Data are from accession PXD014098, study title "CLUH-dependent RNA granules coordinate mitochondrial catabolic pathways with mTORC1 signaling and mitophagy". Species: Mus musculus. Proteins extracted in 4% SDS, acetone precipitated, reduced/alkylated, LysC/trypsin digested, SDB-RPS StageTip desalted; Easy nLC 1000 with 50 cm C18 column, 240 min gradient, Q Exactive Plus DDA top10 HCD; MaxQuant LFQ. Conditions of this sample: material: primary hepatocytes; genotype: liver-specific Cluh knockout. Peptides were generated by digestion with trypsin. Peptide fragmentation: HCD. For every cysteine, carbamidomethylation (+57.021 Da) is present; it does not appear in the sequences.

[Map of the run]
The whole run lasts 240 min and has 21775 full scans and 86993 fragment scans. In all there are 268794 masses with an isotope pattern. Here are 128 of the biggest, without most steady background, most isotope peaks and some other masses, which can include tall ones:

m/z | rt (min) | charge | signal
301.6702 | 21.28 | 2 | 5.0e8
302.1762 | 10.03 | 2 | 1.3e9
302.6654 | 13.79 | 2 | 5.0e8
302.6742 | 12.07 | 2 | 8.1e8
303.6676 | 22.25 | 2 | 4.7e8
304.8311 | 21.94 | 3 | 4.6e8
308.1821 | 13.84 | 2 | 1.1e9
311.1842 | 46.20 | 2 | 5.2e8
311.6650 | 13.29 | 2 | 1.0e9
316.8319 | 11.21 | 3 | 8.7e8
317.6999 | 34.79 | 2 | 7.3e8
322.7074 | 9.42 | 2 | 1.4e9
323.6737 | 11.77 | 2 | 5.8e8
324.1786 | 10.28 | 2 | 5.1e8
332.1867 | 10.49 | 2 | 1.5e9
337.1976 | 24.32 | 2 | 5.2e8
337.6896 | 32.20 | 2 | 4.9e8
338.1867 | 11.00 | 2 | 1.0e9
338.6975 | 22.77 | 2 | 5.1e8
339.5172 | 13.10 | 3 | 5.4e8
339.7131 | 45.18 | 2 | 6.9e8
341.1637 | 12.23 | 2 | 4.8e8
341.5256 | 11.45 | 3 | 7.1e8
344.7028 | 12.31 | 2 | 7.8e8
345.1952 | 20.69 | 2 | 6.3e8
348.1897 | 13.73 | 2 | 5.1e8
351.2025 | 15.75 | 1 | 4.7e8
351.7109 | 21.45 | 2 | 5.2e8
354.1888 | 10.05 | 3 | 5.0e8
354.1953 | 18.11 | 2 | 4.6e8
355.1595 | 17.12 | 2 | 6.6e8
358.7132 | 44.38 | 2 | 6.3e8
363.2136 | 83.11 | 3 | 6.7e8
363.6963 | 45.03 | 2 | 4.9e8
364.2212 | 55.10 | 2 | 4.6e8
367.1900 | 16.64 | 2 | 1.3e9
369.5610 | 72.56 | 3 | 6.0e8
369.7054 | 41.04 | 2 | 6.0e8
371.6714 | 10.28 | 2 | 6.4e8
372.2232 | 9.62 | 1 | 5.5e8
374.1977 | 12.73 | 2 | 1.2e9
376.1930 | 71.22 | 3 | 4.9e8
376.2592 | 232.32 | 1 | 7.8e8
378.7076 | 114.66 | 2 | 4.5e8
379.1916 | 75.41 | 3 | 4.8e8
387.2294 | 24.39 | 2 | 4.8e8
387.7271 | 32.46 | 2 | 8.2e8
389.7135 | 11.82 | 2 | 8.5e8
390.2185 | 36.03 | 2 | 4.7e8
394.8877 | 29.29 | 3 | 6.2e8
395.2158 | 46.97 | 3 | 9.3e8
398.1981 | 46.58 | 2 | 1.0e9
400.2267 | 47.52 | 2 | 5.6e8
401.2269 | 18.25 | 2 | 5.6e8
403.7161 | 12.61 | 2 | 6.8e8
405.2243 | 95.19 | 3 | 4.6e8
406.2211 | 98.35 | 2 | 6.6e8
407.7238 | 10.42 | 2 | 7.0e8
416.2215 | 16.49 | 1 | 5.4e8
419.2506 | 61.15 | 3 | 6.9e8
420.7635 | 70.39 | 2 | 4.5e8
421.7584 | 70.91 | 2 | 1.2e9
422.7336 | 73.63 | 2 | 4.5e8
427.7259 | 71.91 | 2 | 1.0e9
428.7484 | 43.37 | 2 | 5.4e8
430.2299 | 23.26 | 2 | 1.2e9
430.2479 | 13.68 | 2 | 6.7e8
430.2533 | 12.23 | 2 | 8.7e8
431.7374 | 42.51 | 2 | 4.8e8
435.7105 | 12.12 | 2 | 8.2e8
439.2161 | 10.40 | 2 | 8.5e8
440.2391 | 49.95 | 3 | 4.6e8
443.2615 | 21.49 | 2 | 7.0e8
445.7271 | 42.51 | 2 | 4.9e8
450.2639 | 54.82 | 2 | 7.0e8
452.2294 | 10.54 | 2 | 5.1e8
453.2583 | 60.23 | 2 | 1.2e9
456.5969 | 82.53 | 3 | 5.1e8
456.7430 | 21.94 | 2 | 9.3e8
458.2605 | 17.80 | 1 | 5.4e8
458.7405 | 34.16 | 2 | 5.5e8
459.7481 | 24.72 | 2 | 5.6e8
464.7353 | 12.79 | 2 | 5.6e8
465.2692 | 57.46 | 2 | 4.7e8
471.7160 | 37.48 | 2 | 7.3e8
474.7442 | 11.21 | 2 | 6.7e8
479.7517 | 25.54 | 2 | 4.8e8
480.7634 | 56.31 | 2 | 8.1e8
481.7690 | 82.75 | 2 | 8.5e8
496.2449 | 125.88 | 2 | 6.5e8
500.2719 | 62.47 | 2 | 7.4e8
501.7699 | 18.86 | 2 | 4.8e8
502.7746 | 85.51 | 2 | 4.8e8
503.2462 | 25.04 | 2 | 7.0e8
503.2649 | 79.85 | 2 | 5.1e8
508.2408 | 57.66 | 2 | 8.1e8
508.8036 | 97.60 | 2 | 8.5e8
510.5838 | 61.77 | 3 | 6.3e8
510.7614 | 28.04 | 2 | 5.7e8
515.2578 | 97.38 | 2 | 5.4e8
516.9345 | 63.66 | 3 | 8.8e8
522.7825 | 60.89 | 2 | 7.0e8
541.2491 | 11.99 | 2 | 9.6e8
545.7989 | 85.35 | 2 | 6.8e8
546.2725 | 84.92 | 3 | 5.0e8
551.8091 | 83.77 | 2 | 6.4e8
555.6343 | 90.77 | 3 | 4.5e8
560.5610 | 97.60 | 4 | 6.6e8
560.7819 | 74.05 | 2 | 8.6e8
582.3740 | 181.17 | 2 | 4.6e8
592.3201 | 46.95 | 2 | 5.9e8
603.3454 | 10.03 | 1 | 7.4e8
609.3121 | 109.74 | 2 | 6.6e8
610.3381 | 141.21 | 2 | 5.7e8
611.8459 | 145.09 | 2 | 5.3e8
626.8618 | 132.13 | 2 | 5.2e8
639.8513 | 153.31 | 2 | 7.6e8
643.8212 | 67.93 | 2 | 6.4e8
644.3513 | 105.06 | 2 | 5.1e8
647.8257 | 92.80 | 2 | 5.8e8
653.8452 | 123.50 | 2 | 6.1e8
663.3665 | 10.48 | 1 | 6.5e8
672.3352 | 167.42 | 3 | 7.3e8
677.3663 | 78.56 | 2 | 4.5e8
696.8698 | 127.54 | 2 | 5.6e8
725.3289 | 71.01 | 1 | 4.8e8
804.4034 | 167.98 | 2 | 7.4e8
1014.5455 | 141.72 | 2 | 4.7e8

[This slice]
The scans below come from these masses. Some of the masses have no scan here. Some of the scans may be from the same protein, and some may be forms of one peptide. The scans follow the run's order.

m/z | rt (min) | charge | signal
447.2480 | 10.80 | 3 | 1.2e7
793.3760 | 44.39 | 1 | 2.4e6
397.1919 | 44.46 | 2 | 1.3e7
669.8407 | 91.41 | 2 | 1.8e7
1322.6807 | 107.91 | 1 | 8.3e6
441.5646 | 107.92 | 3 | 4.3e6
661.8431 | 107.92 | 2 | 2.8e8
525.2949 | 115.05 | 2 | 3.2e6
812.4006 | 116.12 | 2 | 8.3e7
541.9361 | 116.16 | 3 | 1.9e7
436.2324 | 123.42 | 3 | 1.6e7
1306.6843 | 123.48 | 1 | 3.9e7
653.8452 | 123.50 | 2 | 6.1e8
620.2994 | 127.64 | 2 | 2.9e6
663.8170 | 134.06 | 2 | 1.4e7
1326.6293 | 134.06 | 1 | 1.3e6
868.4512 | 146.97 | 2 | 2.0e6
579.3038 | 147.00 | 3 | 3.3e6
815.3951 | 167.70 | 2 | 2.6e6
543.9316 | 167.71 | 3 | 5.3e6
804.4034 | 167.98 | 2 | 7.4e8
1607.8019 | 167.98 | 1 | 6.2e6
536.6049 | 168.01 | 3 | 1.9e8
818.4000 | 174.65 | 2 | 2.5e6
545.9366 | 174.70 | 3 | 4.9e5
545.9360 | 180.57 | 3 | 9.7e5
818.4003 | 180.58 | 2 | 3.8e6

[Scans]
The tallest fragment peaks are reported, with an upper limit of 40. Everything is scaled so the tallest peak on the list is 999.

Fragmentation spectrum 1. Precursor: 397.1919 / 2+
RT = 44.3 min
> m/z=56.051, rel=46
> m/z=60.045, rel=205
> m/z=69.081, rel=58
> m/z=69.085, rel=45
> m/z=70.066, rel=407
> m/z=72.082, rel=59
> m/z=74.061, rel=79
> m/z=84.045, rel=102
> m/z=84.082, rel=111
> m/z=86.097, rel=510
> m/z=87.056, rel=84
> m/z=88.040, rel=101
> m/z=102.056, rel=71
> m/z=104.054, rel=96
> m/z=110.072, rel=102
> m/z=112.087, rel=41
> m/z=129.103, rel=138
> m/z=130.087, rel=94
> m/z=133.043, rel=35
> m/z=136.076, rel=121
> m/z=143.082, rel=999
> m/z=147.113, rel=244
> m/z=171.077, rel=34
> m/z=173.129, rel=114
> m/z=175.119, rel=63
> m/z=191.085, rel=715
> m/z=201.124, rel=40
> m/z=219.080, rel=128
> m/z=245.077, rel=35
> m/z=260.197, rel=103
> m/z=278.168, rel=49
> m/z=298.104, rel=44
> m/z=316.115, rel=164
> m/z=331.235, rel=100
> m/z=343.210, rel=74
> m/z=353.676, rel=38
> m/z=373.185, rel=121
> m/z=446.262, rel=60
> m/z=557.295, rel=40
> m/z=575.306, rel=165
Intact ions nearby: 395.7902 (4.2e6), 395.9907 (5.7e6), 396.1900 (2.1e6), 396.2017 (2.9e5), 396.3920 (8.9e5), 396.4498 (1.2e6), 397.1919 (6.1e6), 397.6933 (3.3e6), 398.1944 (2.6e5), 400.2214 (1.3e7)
Fragment ions: 191.085 is a2 | 86.097 is Imm-L/I | 147.113 is y1 | 60.045 is a1 | 575.306 is y5 | 316.115 is internal EDA | 129.103 is y1-H2O | 219.080 is b2 | 84.082 is Imm-K-NH3 | 260.197 is y2 | 84.045 is Imm-E-H2O | 88.040 is Imm-D | 331.235 is y3 | 104.054 is Imm-M | 130.087 is y1-NH3 | 102.056 is Imm-E | 446.262 is y4 | 298.104 is internal EDA-H2O | 557.295 is y5-H2O | 353.676 is y6²⁺ | 245.077 is internal ED
ID: SMEDALK (near certain)

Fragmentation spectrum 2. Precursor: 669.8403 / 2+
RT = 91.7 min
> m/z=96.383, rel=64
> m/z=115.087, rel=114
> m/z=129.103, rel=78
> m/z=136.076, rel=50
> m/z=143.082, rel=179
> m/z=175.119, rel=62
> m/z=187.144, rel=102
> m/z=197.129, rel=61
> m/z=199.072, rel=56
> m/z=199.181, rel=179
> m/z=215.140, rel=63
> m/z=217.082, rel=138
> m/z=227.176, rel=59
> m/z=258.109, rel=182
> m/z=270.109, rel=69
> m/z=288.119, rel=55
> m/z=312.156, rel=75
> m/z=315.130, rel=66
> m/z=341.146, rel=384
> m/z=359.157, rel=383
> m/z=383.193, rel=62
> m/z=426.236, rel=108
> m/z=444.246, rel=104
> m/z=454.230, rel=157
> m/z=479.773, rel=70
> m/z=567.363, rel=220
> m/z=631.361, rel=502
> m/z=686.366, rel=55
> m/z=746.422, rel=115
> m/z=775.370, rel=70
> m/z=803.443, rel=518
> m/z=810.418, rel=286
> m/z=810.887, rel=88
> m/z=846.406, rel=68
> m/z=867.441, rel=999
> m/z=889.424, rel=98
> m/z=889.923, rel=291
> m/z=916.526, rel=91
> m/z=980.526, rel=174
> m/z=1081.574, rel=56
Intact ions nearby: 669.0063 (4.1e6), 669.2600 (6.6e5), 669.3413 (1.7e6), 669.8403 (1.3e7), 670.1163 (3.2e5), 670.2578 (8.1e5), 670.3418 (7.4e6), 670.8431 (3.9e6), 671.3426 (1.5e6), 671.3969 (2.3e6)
Fragment ions: no ion series assigned
ID: unassigned

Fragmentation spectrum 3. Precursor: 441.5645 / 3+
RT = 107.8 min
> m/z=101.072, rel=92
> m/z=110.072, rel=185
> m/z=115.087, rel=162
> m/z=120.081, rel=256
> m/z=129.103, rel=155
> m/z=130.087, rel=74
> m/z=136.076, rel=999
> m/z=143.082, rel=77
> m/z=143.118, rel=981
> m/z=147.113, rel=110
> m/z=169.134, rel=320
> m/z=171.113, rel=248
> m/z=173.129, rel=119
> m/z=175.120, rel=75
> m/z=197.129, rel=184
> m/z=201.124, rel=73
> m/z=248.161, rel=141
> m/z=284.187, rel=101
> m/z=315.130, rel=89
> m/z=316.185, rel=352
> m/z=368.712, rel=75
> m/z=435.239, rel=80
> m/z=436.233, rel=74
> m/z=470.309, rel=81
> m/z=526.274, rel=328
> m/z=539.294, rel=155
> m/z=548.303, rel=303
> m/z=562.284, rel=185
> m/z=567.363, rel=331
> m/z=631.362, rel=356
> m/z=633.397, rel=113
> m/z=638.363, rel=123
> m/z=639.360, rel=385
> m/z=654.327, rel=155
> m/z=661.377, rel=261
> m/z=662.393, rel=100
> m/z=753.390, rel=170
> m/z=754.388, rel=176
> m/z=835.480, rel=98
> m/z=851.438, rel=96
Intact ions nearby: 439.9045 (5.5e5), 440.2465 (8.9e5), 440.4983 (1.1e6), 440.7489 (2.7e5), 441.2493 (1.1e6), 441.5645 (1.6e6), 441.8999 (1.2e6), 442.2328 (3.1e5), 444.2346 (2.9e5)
Fragment ions: 136.076 is Imm-Y | 631.362 is y5 | 316.185 is y5²⁺ | 567.363 is y5-CH4SO | 115.087 is a2 | 284.187 is y5-CH4SO²⁺ | 470.309 is y4-CH4SO | 435.239 is y3 | 143.082 is b2 | 175.120 is y1
ID: AADTIGYPVM[Oxidation]IR (very likely)

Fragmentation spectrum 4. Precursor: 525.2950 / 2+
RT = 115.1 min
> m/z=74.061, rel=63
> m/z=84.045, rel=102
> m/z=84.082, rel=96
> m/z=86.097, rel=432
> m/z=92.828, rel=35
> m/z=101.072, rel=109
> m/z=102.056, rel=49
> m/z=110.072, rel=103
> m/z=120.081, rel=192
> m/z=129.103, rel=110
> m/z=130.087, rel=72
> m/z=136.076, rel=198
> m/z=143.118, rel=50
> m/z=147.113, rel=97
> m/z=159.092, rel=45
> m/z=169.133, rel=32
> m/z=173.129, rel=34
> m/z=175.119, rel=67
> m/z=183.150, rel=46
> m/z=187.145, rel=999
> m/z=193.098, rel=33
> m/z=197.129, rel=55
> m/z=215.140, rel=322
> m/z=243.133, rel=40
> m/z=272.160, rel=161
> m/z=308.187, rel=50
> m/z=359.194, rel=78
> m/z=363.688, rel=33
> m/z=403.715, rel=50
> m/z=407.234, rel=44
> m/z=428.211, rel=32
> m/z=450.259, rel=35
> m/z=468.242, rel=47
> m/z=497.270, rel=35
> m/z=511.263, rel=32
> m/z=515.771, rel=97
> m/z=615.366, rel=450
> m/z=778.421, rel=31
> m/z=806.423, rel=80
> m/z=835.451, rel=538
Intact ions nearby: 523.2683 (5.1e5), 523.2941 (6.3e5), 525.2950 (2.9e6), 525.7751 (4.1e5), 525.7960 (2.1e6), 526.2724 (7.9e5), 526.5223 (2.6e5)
Fragment ions: 187.145 is a2 | 835.451 is y7 | 615.366 is y5 | 86.097 is Imm-L/I | 215.140 is b2 | 136.076 is Imm-Y | 272.160 is b3 | 175.119 is y1 | 74.061 is a1 | 197.129 is b2-H2O | 308.187 is y5²⁺
ID: TIGYPVMIR (very likely)

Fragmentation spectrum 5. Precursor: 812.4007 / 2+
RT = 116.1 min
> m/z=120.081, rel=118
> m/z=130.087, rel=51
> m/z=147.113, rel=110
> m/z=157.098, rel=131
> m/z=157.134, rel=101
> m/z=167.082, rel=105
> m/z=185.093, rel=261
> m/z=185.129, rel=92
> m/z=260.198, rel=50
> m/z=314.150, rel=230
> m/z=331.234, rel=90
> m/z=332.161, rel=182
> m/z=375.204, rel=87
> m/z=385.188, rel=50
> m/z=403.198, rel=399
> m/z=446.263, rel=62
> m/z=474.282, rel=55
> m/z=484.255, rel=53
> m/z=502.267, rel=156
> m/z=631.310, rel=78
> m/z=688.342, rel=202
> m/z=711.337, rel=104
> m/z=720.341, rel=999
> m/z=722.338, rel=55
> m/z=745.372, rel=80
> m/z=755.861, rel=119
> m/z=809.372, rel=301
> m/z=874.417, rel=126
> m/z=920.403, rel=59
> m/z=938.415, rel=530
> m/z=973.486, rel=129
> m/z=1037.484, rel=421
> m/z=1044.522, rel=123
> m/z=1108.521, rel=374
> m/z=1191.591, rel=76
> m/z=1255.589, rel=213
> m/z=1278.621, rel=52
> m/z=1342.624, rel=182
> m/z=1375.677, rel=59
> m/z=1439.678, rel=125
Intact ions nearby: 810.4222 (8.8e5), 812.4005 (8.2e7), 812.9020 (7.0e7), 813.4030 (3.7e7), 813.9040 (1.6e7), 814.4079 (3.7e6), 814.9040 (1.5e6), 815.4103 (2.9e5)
Relative to scan 1, the neutral mass is about 830.42 Da heavier. Shared peaks include that scan's y1, y2, y3 and y4.
Fragment ions: 720.341 is y13²⁺ | 938.415 is y8 | 1037.484 is y9 | 403.198 is internal APSF | 1108.521 is y10 | 809.372 is y7 | 185.093 is internal PS | 314.150 is internal PSF-H2O | 1255.589 is y11 | 688.342 is y13-CH4SO²⁺ | 332.161 is internal PSF | 1342.624 is y12 | 502.267 is internal PSFAV | 157.098 is internal PS-CO | 973.486 is y9-CH4SO | 874.417 is y8-CH4SO | 1439.678 is y13 | 1044.522 is y10-CH4SO | 755.861 is y14²⁺ | 120.081 is Imm-F | 147.113 is y1 | 167.082 is internal PS-H2O | 711.337 is y13-H2O²⁺ | 157.134 is a2 | 185.129 is b2 | 331.234 is y3 | 745.372 is y7-CH4SO | 631.310 is internal PSFAVE | 1191.591 is y11-CH4SO | 446.263 is y4 | 1375.677 is y13-CH4SO | 920.403 is y8-H2O | 722.338 is y6 | 1278.621 is y12-CH4SO | 130.087 is y1-NH3 | 260.198 is y2
ID: IAPSFAVESM[Oxidation]EDALK (near certain)

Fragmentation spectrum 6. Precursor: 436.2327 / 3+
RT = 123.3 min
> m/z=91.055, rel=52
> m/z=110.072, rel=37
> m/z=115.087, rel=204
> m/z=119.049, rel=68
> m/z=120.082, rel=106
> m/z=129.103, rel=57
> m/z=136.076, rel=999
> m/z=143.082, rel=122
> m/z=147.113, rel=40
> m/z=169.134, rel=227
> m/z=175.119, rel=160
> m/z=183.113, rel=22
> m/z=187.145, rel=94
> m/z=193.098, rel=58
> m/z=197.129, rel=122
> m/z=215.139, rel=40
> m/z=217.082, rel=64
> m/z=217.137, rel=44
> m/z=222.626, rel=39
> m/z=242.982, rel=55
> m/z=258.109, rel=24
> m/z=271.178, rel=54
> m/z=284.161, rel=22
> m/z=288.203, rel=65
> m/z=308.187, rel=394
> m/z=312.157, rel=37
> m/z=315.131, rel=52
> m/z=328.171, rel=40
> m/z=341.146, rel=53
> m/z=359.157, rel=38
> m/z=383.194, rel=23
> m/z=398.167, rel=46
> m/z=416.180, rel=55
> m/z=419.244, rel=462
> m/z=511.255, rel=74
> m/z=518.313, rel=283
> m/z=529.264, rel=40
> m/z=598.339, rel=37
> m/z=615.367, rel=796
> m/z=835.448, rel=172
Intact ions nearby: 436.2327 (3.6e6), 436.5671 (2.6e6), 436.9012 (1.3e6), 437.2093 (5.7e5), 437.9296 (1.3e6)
Against scan 3, this peptide measures about 16.00 Da lighter. Recurring here: that scan's b2 and y1. Shifted by that mass, divided by the ion's charge: scan 3's y3 to 419.244, y5 to 615.367, y5²⁺ to 308.187.
Fragment ions: 136.076 is Imm-Y | 615.367 is y5 | 419.244 is y3 | 308.187 is y5²⁺ | 518.313 is y4 | 169.134 is internal PV-CO | 115.087 is a2 | 835.448 is y7 | 175.119 is y1 | 197.129 is internal PV | 143.082 is b2 | 187.145 is internal TI-CO | 511.255 is b6-H2O | 288.203 is y2 | 217.082 is internal DT | 271.178 is y2-NH3 | 341.146 is b4-H2O | 529.264 is b6 | 215.139 is internal TI | 328.171 is internal PVM | 359.157 is b4 | 598.339 is y5-NH3 | 258.109 is b3
ID: AADTIGYPVMIR (near certain)

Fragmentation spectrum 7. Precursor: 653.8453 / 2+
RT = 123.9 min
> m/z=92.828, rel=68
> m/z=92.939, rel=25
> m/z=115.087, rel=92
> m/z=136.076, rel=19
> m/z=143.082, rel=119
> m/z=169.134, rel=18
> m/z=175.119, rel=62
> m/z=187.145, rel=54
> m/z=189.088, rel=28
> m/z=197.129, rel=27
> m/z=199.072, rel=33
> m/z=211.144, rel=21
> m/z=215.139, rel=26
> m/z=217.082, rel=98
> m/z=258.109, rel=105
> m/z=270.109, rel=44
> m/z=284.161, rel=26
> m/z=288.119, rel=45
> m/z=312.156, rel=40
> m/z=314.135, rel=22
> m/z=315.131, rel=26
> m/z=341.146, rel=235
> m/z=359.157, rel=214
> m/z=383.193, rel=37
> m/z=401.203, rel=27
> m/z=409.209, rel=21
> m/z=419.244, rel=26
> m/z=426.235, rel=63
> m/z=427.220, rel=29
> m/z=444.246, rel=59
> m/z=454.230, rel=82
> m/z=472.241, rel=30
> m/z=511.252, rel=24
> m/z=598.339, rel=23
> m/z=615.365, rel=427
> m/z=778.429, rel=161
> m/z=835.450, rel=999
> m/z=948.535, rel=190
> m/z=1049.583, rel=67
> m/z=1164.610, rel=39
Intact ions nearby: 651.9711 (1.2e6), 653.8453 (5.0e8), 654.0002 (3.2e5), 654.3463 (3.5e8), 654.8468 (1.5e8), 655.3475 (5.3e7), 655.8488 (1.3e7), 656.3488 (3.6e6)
Same neutral mass as scan 6, at another charge. The peaks in common include scan 6's b2, b3, b4, y1, y3, y5 and y7.
Fragment ions: 835.450 is y7 | 615.365 is y5 | 341.146 is b4-H2O | 359.157 is b4 | 948.535 is y8 | 778.429 is y6 | 143.082 is b2 | 258.109 is b3 | 217.082 is internal DT | 115.087 is a2 | 454.230 is b5-H2O | 1049.583 is y9 | 175.119 is y1 | 444.246 is a5 | 187.145 is internal TI-CO | 288.119 is internal ADT | 270.109 is internal ADT-H2O | 1164.610 is y10 | 199.072 is internal DT-H2O | 472.241 is b5 | 189.088 is internal DT-CO | 197.129 is internal PV | 401.203 is internal ADTI | 419.244 is y3 | 215.139 is internal TI | 511.252 is b6-H2O | 598.339 is y5-NH3 | 136.076 is Imm-Y | 169.134 is internal PV-CO
ID: AADTIGYPVMIR (near certain)

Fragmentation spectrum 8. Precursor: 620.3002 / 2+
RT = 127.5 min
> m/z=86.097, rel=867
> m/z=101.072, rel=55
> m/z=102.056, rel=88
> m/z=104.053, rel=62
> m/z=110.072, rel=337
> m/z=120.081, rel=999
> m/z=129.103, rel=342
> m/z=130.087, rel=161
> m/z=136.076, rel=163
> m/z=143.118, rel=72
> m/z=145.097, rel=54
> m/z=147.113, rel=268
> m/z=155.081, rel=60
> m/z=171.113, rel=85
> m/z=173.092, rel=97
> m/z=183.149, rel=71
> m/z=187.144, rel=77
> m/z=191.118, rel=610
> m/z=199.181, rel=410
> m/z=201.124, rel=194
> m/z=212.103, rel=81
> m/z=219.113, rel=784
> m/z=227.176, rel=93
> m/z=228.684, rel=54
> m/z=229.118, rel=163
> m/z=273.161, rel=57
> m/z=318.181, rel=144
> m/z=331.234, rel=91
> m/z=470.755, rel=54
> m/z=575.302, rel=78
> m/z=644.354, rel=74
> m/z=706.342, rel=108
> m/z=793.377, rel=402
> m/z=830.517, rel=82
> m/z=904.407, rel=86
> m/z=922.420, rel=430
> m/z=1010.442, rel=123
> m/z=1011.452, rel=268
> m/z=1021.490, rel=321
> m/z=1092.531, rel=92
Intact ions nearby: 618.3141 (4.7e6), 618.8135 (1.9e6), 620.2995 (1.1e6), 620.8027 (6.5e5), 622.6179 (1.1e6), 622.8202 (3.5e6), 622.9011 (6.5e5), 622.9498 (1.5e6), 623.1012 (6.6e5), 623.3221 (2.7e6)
Against scan 1, the neutral mass is about 446.22 Da heavier. Shared peaks include scan 1's y1, y3 and y5.
Fragment ions: 120.081 is Imm-F | 86.097 is Imm-L/I | 219.113 is b2 | 191.118 is a2 | 922.420 is y8 | 793.377 is y7 | 129.103 is y1-H2O | 1021.490 is y9 | 147.113 is y1 | 201.124 is internal VE-CO | 229.118 is internal VE | 130.087 is y1-NH3 | 318.181 is b3 | 706.342 is y6 | 1092.531 is y10 | 331.234 is y3 | 102.056 is Imm-E | 904.407 is y8-H2O | 171.113 is internal AV | 575.302 is y5 | 143.118 is internal AV-CO | 104.053 is Imm-M
ID: FAVESMEDALK (near certain)

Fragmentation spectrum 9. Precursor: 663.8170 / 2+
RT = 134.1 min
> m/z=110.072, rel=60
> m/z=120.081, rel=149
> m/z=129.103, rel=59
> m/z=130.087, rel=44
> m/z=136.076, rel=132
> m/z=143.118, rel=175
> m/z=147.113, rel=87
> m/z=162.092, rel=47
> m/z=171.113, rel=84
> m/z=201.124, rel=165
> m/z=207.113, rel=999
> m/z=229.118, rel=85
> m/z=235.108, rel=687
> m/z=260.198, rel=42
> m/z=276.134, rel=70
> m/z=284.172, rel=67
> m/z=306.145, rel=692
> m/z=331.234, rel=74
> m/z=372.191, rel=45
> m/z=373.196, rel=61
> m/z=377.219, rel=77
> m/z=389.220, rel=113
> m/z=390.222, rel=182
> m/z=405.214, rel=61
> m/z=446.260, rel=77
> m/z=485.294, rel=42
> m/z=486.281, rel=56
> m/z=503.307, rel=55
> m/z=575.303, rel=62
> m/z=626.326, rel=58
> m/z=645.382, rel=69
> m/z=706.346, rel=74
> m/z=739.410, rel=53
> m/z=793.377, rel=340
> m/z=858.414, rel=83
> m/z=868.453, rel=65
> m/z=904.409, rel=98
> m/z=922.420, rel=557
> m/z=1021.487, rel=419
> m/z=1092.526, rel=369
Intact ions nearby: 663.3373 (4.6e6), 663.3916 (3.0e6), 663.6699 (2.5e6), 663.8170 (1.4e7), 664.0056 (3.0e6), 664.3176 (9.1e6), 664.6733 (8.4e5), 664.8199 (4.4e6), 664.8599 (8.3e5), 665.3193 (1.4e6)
Against scan 8, the neutral mass is about 87.03 Da heavier. Shared peaks include scan 8's y1, y3, y5, y6, y7, y8, y9 and y10. Shifted by that mass: scan 8's b2 to 306.145 (b3 here), b3 to 405.214 (b4 here).
Fragment ions: 207.113 is a2 | 306.145 is b3 | 235.108 is b2 | 922.420 is y8 | 1021.487 is y9 | 1092.526 is y10 | 793.377 is y7 | 143.118 is internal AV-CO | 201.124 is internal VE-CO | 120.081 is Imm-F | 904.409 is y8-H2O | 147.113 is y1 | 229.118 is internal VE | 171.113 is internal AV | 446.260 is y4 | 377.219 is a4 | 706.346 is y6 | 331.234 is y3 | 575.303 is y5 | 405.214 is b4 | 129.103 is y1-H2O | 130.087 is y1-NH3 | 260.198 is y2
ID: SFAVESMEDALK (near certain)

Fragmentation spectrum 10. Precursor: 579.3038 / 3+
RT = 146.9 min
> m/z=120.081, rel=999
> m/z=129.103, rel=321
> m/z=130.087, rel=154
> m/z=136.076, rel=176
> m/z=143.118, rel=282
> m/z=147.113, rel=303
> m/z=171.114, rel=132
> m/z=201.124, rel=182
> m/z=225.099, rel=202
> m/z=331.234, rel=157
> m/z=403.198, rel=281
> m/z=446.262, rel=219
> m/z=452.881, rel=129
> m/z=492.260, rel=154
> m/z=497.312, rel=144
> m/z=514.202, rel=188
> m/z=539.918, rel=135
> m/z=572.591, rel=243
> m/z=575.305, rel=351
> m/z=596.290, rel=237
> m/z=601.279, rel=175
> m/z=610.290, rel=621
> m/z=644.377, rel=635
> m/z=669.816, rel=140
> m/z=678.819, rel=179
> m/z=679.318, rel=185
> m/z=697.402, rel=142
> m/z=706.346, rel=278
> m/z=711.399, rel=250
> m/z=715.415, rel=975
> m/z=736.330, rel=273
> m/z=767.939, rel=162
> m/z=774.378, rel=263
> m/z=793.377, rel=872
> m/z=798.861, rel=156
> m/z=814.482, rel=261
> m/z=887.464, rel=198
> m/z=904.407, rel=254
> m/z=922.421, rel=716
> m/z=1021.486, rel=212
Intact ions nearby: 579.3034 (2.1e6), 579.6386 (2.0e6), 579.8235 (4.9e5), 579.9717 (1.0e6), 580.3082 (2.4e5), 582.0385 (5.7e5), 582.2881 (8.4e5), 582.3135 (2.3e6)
Relative to scan 9, the neutral mass is about 409.27 Da heavier. Shared peaks include that scan's y1, y3, y4, y5, y6, y7, y8 and y9. Shifted by that mass: scan 9's b2 to 644.377 (b6 here), b3 to 715.415 (b7 here), b4 to 814.482 (b8 here).
Fragment ions: 120.081 is Imm-F | 715.415 is b7 | 793.377 is y7 | 922.421 is y8 | 644.377 is b6 | 575.305 is y5 | 129.103 is y1-H2O | 147.113 is y1 | 143.118 is internal AV-CO | 403.198 is internal APSF | 706.346 is y6 | 814.482 is b8 | 904.407 is y8-H2O | 446.262 is y4 | 1021.486 is y9 | 331.234 is y3 | 130.087 is y1-NH3 | 497.312 is b5 | 697.402 is b7-H2O | 171.114 is internal AV
ID: KIAPSFAVESMEDALK (near certain)

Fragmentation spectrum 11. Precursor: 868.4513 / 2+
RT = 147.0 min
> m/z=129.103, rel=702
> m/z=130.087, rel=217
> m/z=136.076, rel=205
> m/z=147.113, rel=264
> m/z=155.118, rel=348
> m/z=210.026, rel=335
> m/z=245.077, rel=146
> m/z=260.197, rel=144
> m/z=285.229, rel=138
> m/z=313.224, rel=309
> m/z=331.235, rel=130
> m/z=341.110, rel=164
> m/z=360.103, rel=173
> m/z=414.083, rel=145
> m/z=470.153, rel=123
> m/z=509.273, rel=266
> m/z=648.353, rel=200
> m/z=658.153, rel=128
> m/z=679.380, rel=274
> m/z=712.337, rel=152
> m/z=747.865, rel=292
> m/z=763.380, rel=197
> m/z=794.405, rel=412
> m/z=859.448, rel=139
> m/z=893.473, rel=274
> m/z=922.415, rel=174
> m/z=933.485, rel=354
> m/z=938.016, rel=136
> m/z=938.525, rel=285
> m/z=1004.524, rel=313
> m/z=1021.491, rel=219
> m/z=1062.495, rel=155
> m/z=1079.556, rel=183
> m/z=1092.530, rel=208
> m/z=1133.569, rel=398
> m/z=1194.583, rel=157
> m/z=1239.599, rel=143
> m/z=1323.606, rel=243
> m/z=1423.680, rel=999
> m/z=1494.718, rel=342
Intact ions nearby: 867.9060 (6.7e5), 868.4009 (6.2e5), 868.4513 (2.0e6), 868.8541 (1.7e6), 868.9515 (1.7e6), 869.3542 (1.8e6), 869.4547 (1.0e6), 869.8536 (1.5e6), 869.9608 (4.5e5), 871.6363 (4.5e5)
The same neutral mass as scan 10, at another charge and at about the same time. The peaks in common include that scan's y1, y3, y8 and y9.
Fragment ions: 1423.680 is y13 | 129.103 is y1-H2O | 1494.718 is y14 | 313.224 is b3 | 747.865 is y14²⁺ | 147.113 is y1 | 1021.491 is y9 | 130.087 is y1-NH3 | 1092.530 is y10 | 922.415 is y8 | 712.337 is y13²⁺ | 260.197 is y2 | 1239.599 is y11 | 859.448 is precursor-H2O²⁺ | 285.229 is a3 | 331.235 is y3
ID: KIAPSFAVESMEDALK (near certain)

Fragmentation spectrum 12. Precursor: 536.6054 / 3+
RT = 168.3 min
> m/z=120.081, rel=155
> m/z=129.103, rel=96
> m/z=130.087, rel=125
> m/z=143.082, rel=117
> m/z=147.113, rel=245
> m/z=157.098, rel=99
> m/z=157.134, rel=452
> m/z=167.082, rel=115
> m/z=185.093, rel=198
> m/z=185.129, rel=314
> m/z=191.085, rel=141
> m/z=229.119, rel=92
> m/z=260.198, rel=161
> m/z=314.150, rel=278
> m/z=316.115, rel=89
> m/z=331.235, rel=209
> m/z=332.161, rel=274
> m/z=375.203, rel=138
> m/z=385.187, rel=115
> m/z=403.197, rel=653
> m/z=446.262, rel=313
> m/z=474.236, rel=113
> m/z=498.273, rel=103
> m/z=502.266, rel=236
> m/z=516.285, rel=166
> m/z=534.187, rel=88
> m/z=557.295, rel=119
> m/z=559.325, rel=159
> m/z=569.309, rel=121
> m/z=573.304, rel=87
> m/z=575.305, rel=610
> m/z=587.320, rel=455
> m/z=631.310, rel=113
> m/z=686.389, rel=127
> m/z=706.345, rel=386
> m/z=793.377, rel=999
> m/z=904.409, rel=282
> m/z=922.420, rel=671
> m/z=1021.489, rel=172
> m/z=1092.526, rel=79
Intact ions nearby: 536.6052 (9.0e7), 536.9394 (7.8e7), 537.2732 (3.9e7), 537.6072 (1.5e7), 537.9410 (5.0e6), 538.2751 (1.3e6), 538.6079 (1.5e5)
Against scan 5, the neutral mass is about 15.99 Da lighter. Shared peaks include scan 5's b2, y1, y2, y3 and y4. Shifted by that mass: scan 5's y6 to 706.345, y7 to 793.377, y8 to 922.420, y9 to 1021.489, y10 to 1092.526.
Fragment ions: 793.377 is y7 | 922.420 is y8 | 403.197 is internal APSF | 575.305 is y5 | 587.320 is b6 | 157.134 is a2 | 706.345 is y6 | 185.129 is b2 | 446.262 is y4 | 904.409 is y8-H2O | 314.150 is internal PSF-H2O | 332.161 is internal PSF | 147.113 is y1 | 502.266 is internal PSFAV | 331.235 is y3 | 185.093 is internal PS | 1021.489 is y9 | 516.285 is b5 | 260.198 is y2 | 559.325 is a6 | 120.081 is Imm-F | 686.389 is b7 | 130.087 is y1-NH3 | 569.309 is b6-H2O | 557.295 is y5-H2O | 167.082 is internal PS-H2O | 631.310 is internal PSFAVE | 498.273 is b5-H2O | 157.098 is internal PS-CO | 129.103 is y1-H2O | 229.119 is internal VE | 316.115 is internal EDA | 1092.526 is y10
ID: IAPSFAVESMEDALK (near certain)

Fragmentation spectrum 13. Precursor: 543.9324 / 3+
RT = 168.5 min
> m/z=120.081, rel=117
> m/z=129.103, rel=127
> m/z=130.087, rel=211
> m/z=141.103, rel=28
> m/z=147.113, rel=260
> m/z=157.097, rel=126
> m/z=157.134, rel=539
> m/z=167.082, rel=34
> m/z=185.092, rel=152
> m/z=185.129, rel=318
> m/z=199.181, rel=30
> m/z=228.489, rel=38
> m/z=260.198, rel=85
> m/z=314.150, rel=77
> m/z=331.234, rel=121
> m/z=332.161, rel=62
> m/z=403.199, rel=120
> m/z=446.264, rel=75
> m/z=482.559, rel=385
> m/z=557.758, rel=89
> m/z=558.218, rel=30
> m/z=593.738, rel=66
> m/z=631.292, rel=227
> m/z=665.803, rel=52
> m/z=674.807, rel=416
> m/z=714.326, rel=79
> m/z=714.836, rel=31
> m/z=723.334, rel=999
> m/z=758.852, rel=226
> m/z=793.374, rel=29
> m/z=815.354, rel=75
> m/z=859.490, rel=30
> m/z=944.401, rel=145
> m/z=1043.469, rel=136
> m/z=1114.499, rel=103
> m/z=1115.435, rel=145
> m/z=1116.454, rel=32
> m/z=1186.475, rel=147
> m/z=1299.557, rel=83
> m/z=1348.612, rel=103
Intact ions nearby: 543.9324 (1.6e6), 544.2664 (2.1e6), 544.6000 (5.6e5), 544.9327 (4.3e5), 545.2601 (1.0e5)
Compared with scan 12, this peptide measures about 21.98 Da heavier. Recurring here: that scan's b2, y1, y2, y3 and y4. Moved by the same mass: scan 12's y7 to 815.354, y8 to 944.401, y9 to 1043.469, y10 to 1114.499.
Fragment ions: 723.334 is y13²⁺ | 157.134 is a2 | 674.807 is y12²⁺ | 482.559 is y13³⁺ | 185.129 is b2 | 147.113 is y1 | 631.292 is y11²⁺ | 758.852 is y14²⁺ | 130.087 is y1-NH3 | 185.092 is internal PS | 944.401 is y8 | 1043.469 is y9 | 129.103 is y1-H2O | 157.097 is internal PS-CO | 331.234 is y3 | 403.199 is internal APSF | 120.081 is Imm-F | 1114.499 is y10 | 1348.612 is y12 | 557.758 is y10²⁺ | 260.198 is y2 | 1299.557 is b12 | 714.326 is y13-H2O²⁺ | 314.150 is internal PSF-H2O | 446.264 is y4 | 815.354 is y7 | 332.161 is internal PSF | 665.803 is y12-H2O²⁺ | 167.082 is internal PS-H2O
ID: IAPSFAVESMEDALK with a sodium ion in place of a proton (+21.982 Da); the site is not settled (very likely)

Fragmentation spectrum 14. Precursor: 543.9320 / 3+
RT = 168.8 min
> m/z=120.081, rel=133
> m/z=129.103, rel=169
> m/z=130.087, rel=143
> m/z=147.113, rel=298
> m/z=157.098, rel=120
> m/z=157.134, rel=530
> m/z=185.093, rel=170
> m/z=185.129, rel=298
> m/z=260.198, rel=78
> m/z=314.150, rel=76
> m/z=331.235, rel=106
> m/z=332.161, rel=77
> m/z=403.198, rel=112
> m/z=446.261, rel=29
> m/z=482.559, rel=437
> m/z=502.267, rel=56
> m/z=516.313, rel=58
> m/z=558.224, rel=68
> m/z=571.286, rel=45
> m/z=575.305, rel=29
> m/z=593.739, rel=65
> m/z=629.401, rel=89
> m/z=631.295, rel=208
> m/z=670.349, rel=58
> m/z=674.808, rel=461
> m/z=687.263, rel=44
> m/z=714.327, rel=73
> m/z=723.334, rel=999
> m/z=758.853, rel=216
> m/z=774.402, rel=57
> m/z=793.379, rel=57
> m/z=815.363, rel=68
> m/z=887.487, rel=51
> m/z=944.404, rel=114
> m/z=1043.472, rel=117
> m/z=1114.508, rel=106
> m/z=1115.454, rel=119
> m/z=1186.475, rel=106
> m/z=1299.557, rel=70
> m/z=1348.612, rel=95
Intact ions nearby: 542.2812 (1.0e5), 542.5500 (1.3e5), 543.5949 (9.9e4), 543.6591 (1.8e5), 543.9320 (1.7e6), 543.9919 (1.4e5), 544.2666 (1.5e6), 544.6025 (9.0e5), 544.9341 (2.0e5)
Same precursor as scan 13 and at about the same time. A modification may sit on another residue here, which would move the fragments between the two sites. The peaks in common include scan 13's y9, y10, y11²⁺, y12, y12²⁺, y13²⁺, y13³⁺ and y14²⁺.
Fragment ions: 723.334 is y13²⁺ | 157.134 is a2 | 674.808 is y12²⁺ | 482.559 is y13³⁺ | 185.129 is b2 | 147.113 is y1 | 758.853 is y14²⁺ | 631.295 is y11²⁺ | 185.093 is internal PS | 129.103 is y1-H2O | 130.087 is y1-NH3 | 120.081 is Imm-F | 157.098 is internal PS-CO | 1043.472 is y9 | 944.404 is y8 | 403.198 is internal APSF | 1114.508 is y10 | 331.235 is y3 | 1348.612 is y12 | 260.198 is y2 | 332.161 is internal PSF | 314.150 is internal PSF-H2O | 714.327 is y13-H2O²⁺ | 1299.557 is b12 | 793.379 is y7 | 502.267 is internal PSFAV | 446.261 is y4 | 575.305 is y5
ID: IAPSFAVESMEDALK, carrying a sodium ion in place of a proton (+21.982 Da) at an undetermined site (very likely)

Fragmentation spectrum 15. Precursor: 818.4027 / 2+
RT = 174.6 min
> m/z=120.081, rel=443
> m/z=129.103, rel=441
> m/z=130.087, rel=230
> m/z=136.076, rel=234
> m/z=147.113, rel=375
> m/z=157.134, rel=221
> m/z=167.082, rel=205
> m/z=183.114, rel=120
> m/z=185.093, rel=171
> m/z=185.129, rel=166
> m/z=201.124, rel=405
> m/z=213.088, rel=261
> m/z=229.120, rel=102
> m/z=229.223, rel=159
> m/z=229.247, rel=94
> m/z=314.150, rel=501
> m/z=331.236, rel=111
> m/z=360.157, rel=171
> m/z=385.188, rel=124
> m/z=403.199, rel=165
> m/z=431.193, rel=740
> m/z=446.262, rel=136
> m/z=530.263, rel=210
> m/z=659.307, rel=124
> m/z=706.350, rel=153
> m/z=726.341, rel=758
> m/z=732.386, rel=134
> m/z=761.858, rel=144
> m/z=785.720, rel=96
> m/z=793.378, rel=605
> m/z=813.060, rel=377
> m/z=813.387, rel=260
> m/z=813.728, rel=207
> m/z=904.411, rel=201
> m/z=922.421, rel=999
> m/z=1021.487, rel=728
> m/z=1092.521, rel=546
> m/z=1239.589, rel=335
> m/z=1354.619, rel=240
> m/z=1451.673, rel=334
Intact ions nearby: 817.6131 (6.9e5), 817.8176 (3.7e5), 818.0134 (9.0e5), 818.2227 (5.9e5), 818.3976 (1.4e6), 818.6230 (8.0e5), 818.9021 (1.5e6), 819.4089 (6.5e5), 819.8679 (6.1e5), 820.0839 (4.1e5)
Relative to scan 12, the neutral mass is about 28.00 Da heavier. The peaks in common include scan 12's y1, y3, y4, y6, y7, y8, y9 and y10.
Fragment ions: 922.421 is y8 | 726.341 is y13²⁺ | 431.193 is internal APS[Formyl]F | 1021.487 is y9 | 793.378 is y7 | 1092.521 is y10 | 120.081 is Imm-F | 129.103 is y1-H2O | 201.124 is internal VE-CO | 147.113 is y1 | 1239.589 is y11 | 1451.673 is y13 | 213.088 is internal PS[Formyl] | 1354.619 is y12 | 130.087 is y1-NH3 | 157.134 is a2 | 530.263 is internal PS[Formyl]FAV | 904.411 is y8-H2O | 360.157 is internal PS[Formyl]F | 185.093 is internal PS[Formyl]-CO | 185.129 is b2 | 706.350 is y6 | 761.858 is y14²⁺ | 446.262 is y4 | 659.307 is internal PS[Formyl]FAVE | 331.236 is y3 | 229.120 is internal VE
ID: IAPS[Formyl]FAVESMEDALK (very likely)

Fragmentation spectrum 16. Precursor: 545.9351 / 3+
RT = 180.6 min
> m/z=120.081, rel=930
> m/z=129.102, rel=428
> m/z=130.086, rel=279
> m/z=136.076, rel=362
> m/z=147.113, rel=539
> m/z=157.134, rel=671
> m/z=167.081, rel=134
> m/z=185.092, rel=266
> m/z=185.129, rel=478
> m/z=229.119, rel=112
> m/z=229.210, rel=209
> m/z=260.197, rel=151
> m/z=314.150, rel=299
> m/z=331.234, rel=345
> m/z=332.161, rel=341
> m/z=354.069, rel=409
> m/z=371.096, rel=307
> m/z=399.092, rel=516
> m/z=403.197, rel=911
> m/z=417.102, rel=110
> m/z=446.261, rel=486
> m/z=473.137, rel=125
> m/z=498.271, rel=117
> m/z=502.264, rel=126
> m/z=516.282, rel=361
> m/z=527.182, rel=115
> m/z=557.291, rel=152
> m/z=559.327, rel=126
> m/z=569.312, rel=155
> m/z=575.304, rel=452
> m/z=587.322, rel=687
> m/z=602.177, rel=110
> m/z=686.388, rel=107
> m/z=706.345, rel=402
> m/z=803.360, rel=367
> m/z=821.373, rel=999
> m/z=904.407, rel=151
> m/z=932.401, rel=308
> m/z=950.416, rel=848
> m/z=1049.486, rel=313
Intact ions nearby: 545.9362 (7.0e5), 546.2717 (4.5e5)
The same neutral mass as scan 15, in a different charge state, but 6 min later. A modification may sit on another residue here, which would move the fragments between the two sites. Shared peaks include that scan's b2, y1, y3, y4 and y6.
Fragment ions: 821.373 is y7 | 120.081 is Imm-F | 403.197 is internal APSF | 950.416 is y8 | 587.322 is b6 | 157.134 is a2 | 147.113 is y1 | 446.261 is y4 | 185.129 is b2 | 575.304 is y5 | 129.102 is y1-H2O | 706.345 is y6 | 803.360 is y7-H2O | 516.282 is b5 | 331.234 is y3 | 332.161 is internal PSF | 1049.486 is y9 | 932.401 is y8-H2O | 314.150 is internal PSF-H2O | 130.086 is y1-NH3 | 185.092 is internal PS | 569.312 is b6-H2O | 557.291 is y5-H2O | 260.197 is y2 | 167.081 is internal PS-H2O | 502.264 is internal PSFAV | 559.327 is a6 | 498.271 is b5-H2O | 229.119 is internal VE | 686.388 is b7
ID: IAPSFAVES[Formyl]MEDALK (very likely)

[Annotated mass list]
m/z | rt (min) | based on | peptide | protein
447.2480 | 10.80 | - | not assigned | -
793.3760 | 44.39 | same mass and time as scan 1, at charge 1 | SMEDALK | Cps1
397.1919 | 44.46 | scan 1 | SMEDALK | Cps1
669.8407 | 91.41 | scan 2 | not assigned | -
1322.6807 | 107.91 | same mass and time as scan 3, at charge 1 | AADTIGYPVM[Oxidation]IR | Cps1
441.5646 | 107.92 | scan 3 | AADTIGYPVM[Oxidation]IR | Cps1
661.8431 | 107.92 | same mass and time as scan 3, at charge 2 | AADTIGYPVM[Oxidation]IR | Cps1
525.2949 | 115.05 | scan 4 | TIGYPVMIR | Cps1
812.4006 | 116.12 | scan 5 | IAPSFAVESM[Oxidation]EDALK | Cps1
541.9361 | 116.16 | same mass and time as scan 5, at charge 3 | IAPSFAVESM[Oxidation]EDALK | Cps1
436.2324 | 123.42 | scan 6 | AADTIGYPVMIR | Cps1
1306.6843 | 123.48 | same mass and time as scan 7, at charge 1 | AADTIGYPVMIR | Cps1
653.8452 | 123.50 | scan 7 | AADTIGYPVMIR | Cps1
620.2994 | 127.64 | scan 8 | FAVESMEDALK | Cps1
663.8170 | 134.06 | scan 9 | SFAVESMEDALK | Cps1
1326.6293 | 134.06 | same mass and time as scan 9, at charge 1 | SFAVESMEDALK | Cps1
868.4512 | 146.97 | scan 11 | KIAPSFAVESMEDALK | Cps1
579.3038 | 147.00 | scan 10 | KIAPSFAVESMEDALK | Cps1
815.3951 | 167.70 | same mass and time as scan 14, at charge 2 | IAPSFAVESMEDALK plus a sodium ion in place of a proton (+21.982 Da), site not determined | Cps1
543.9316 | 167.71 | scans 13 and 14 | IAPSFAVESMEDALK + a sodium ion in place of a proton (+21.982 Da) (site open) | Cps1
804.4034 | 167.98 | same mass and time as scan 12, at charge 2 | IAPSFAVESMEDALK | Cps1
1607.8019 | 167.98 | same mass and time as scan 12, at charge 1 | IAPSFAVESMEDALK | Cps1
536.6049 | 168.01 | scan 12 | IAPSFAVESMEDALK | Cps1
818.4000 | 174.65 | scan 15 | IAPS[Formyl]FAVESMEDALK | Cps1
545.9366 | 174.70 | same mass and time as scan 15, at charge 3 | IAPS[Formyl]FAVESMEDALK | Cps1
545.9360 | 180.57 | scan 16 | IAPSFAVES[Formyl]MEDALK | Cps1
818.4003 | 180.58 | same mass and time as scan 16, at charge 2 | IAPSFAVES[Formyl]MEDALK | Cps1

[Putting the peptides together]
- Scans 1, 3, 4, 5, 6, 7, 8, 9, 10, 11, 12, 13, 14, 15 and 16: 7 peptides of Carbamoyl-phosphate synthase [ammonia], mitochondrial (Cps1, Q8C196). These scans cover residues 560-587 of its 1500 residues.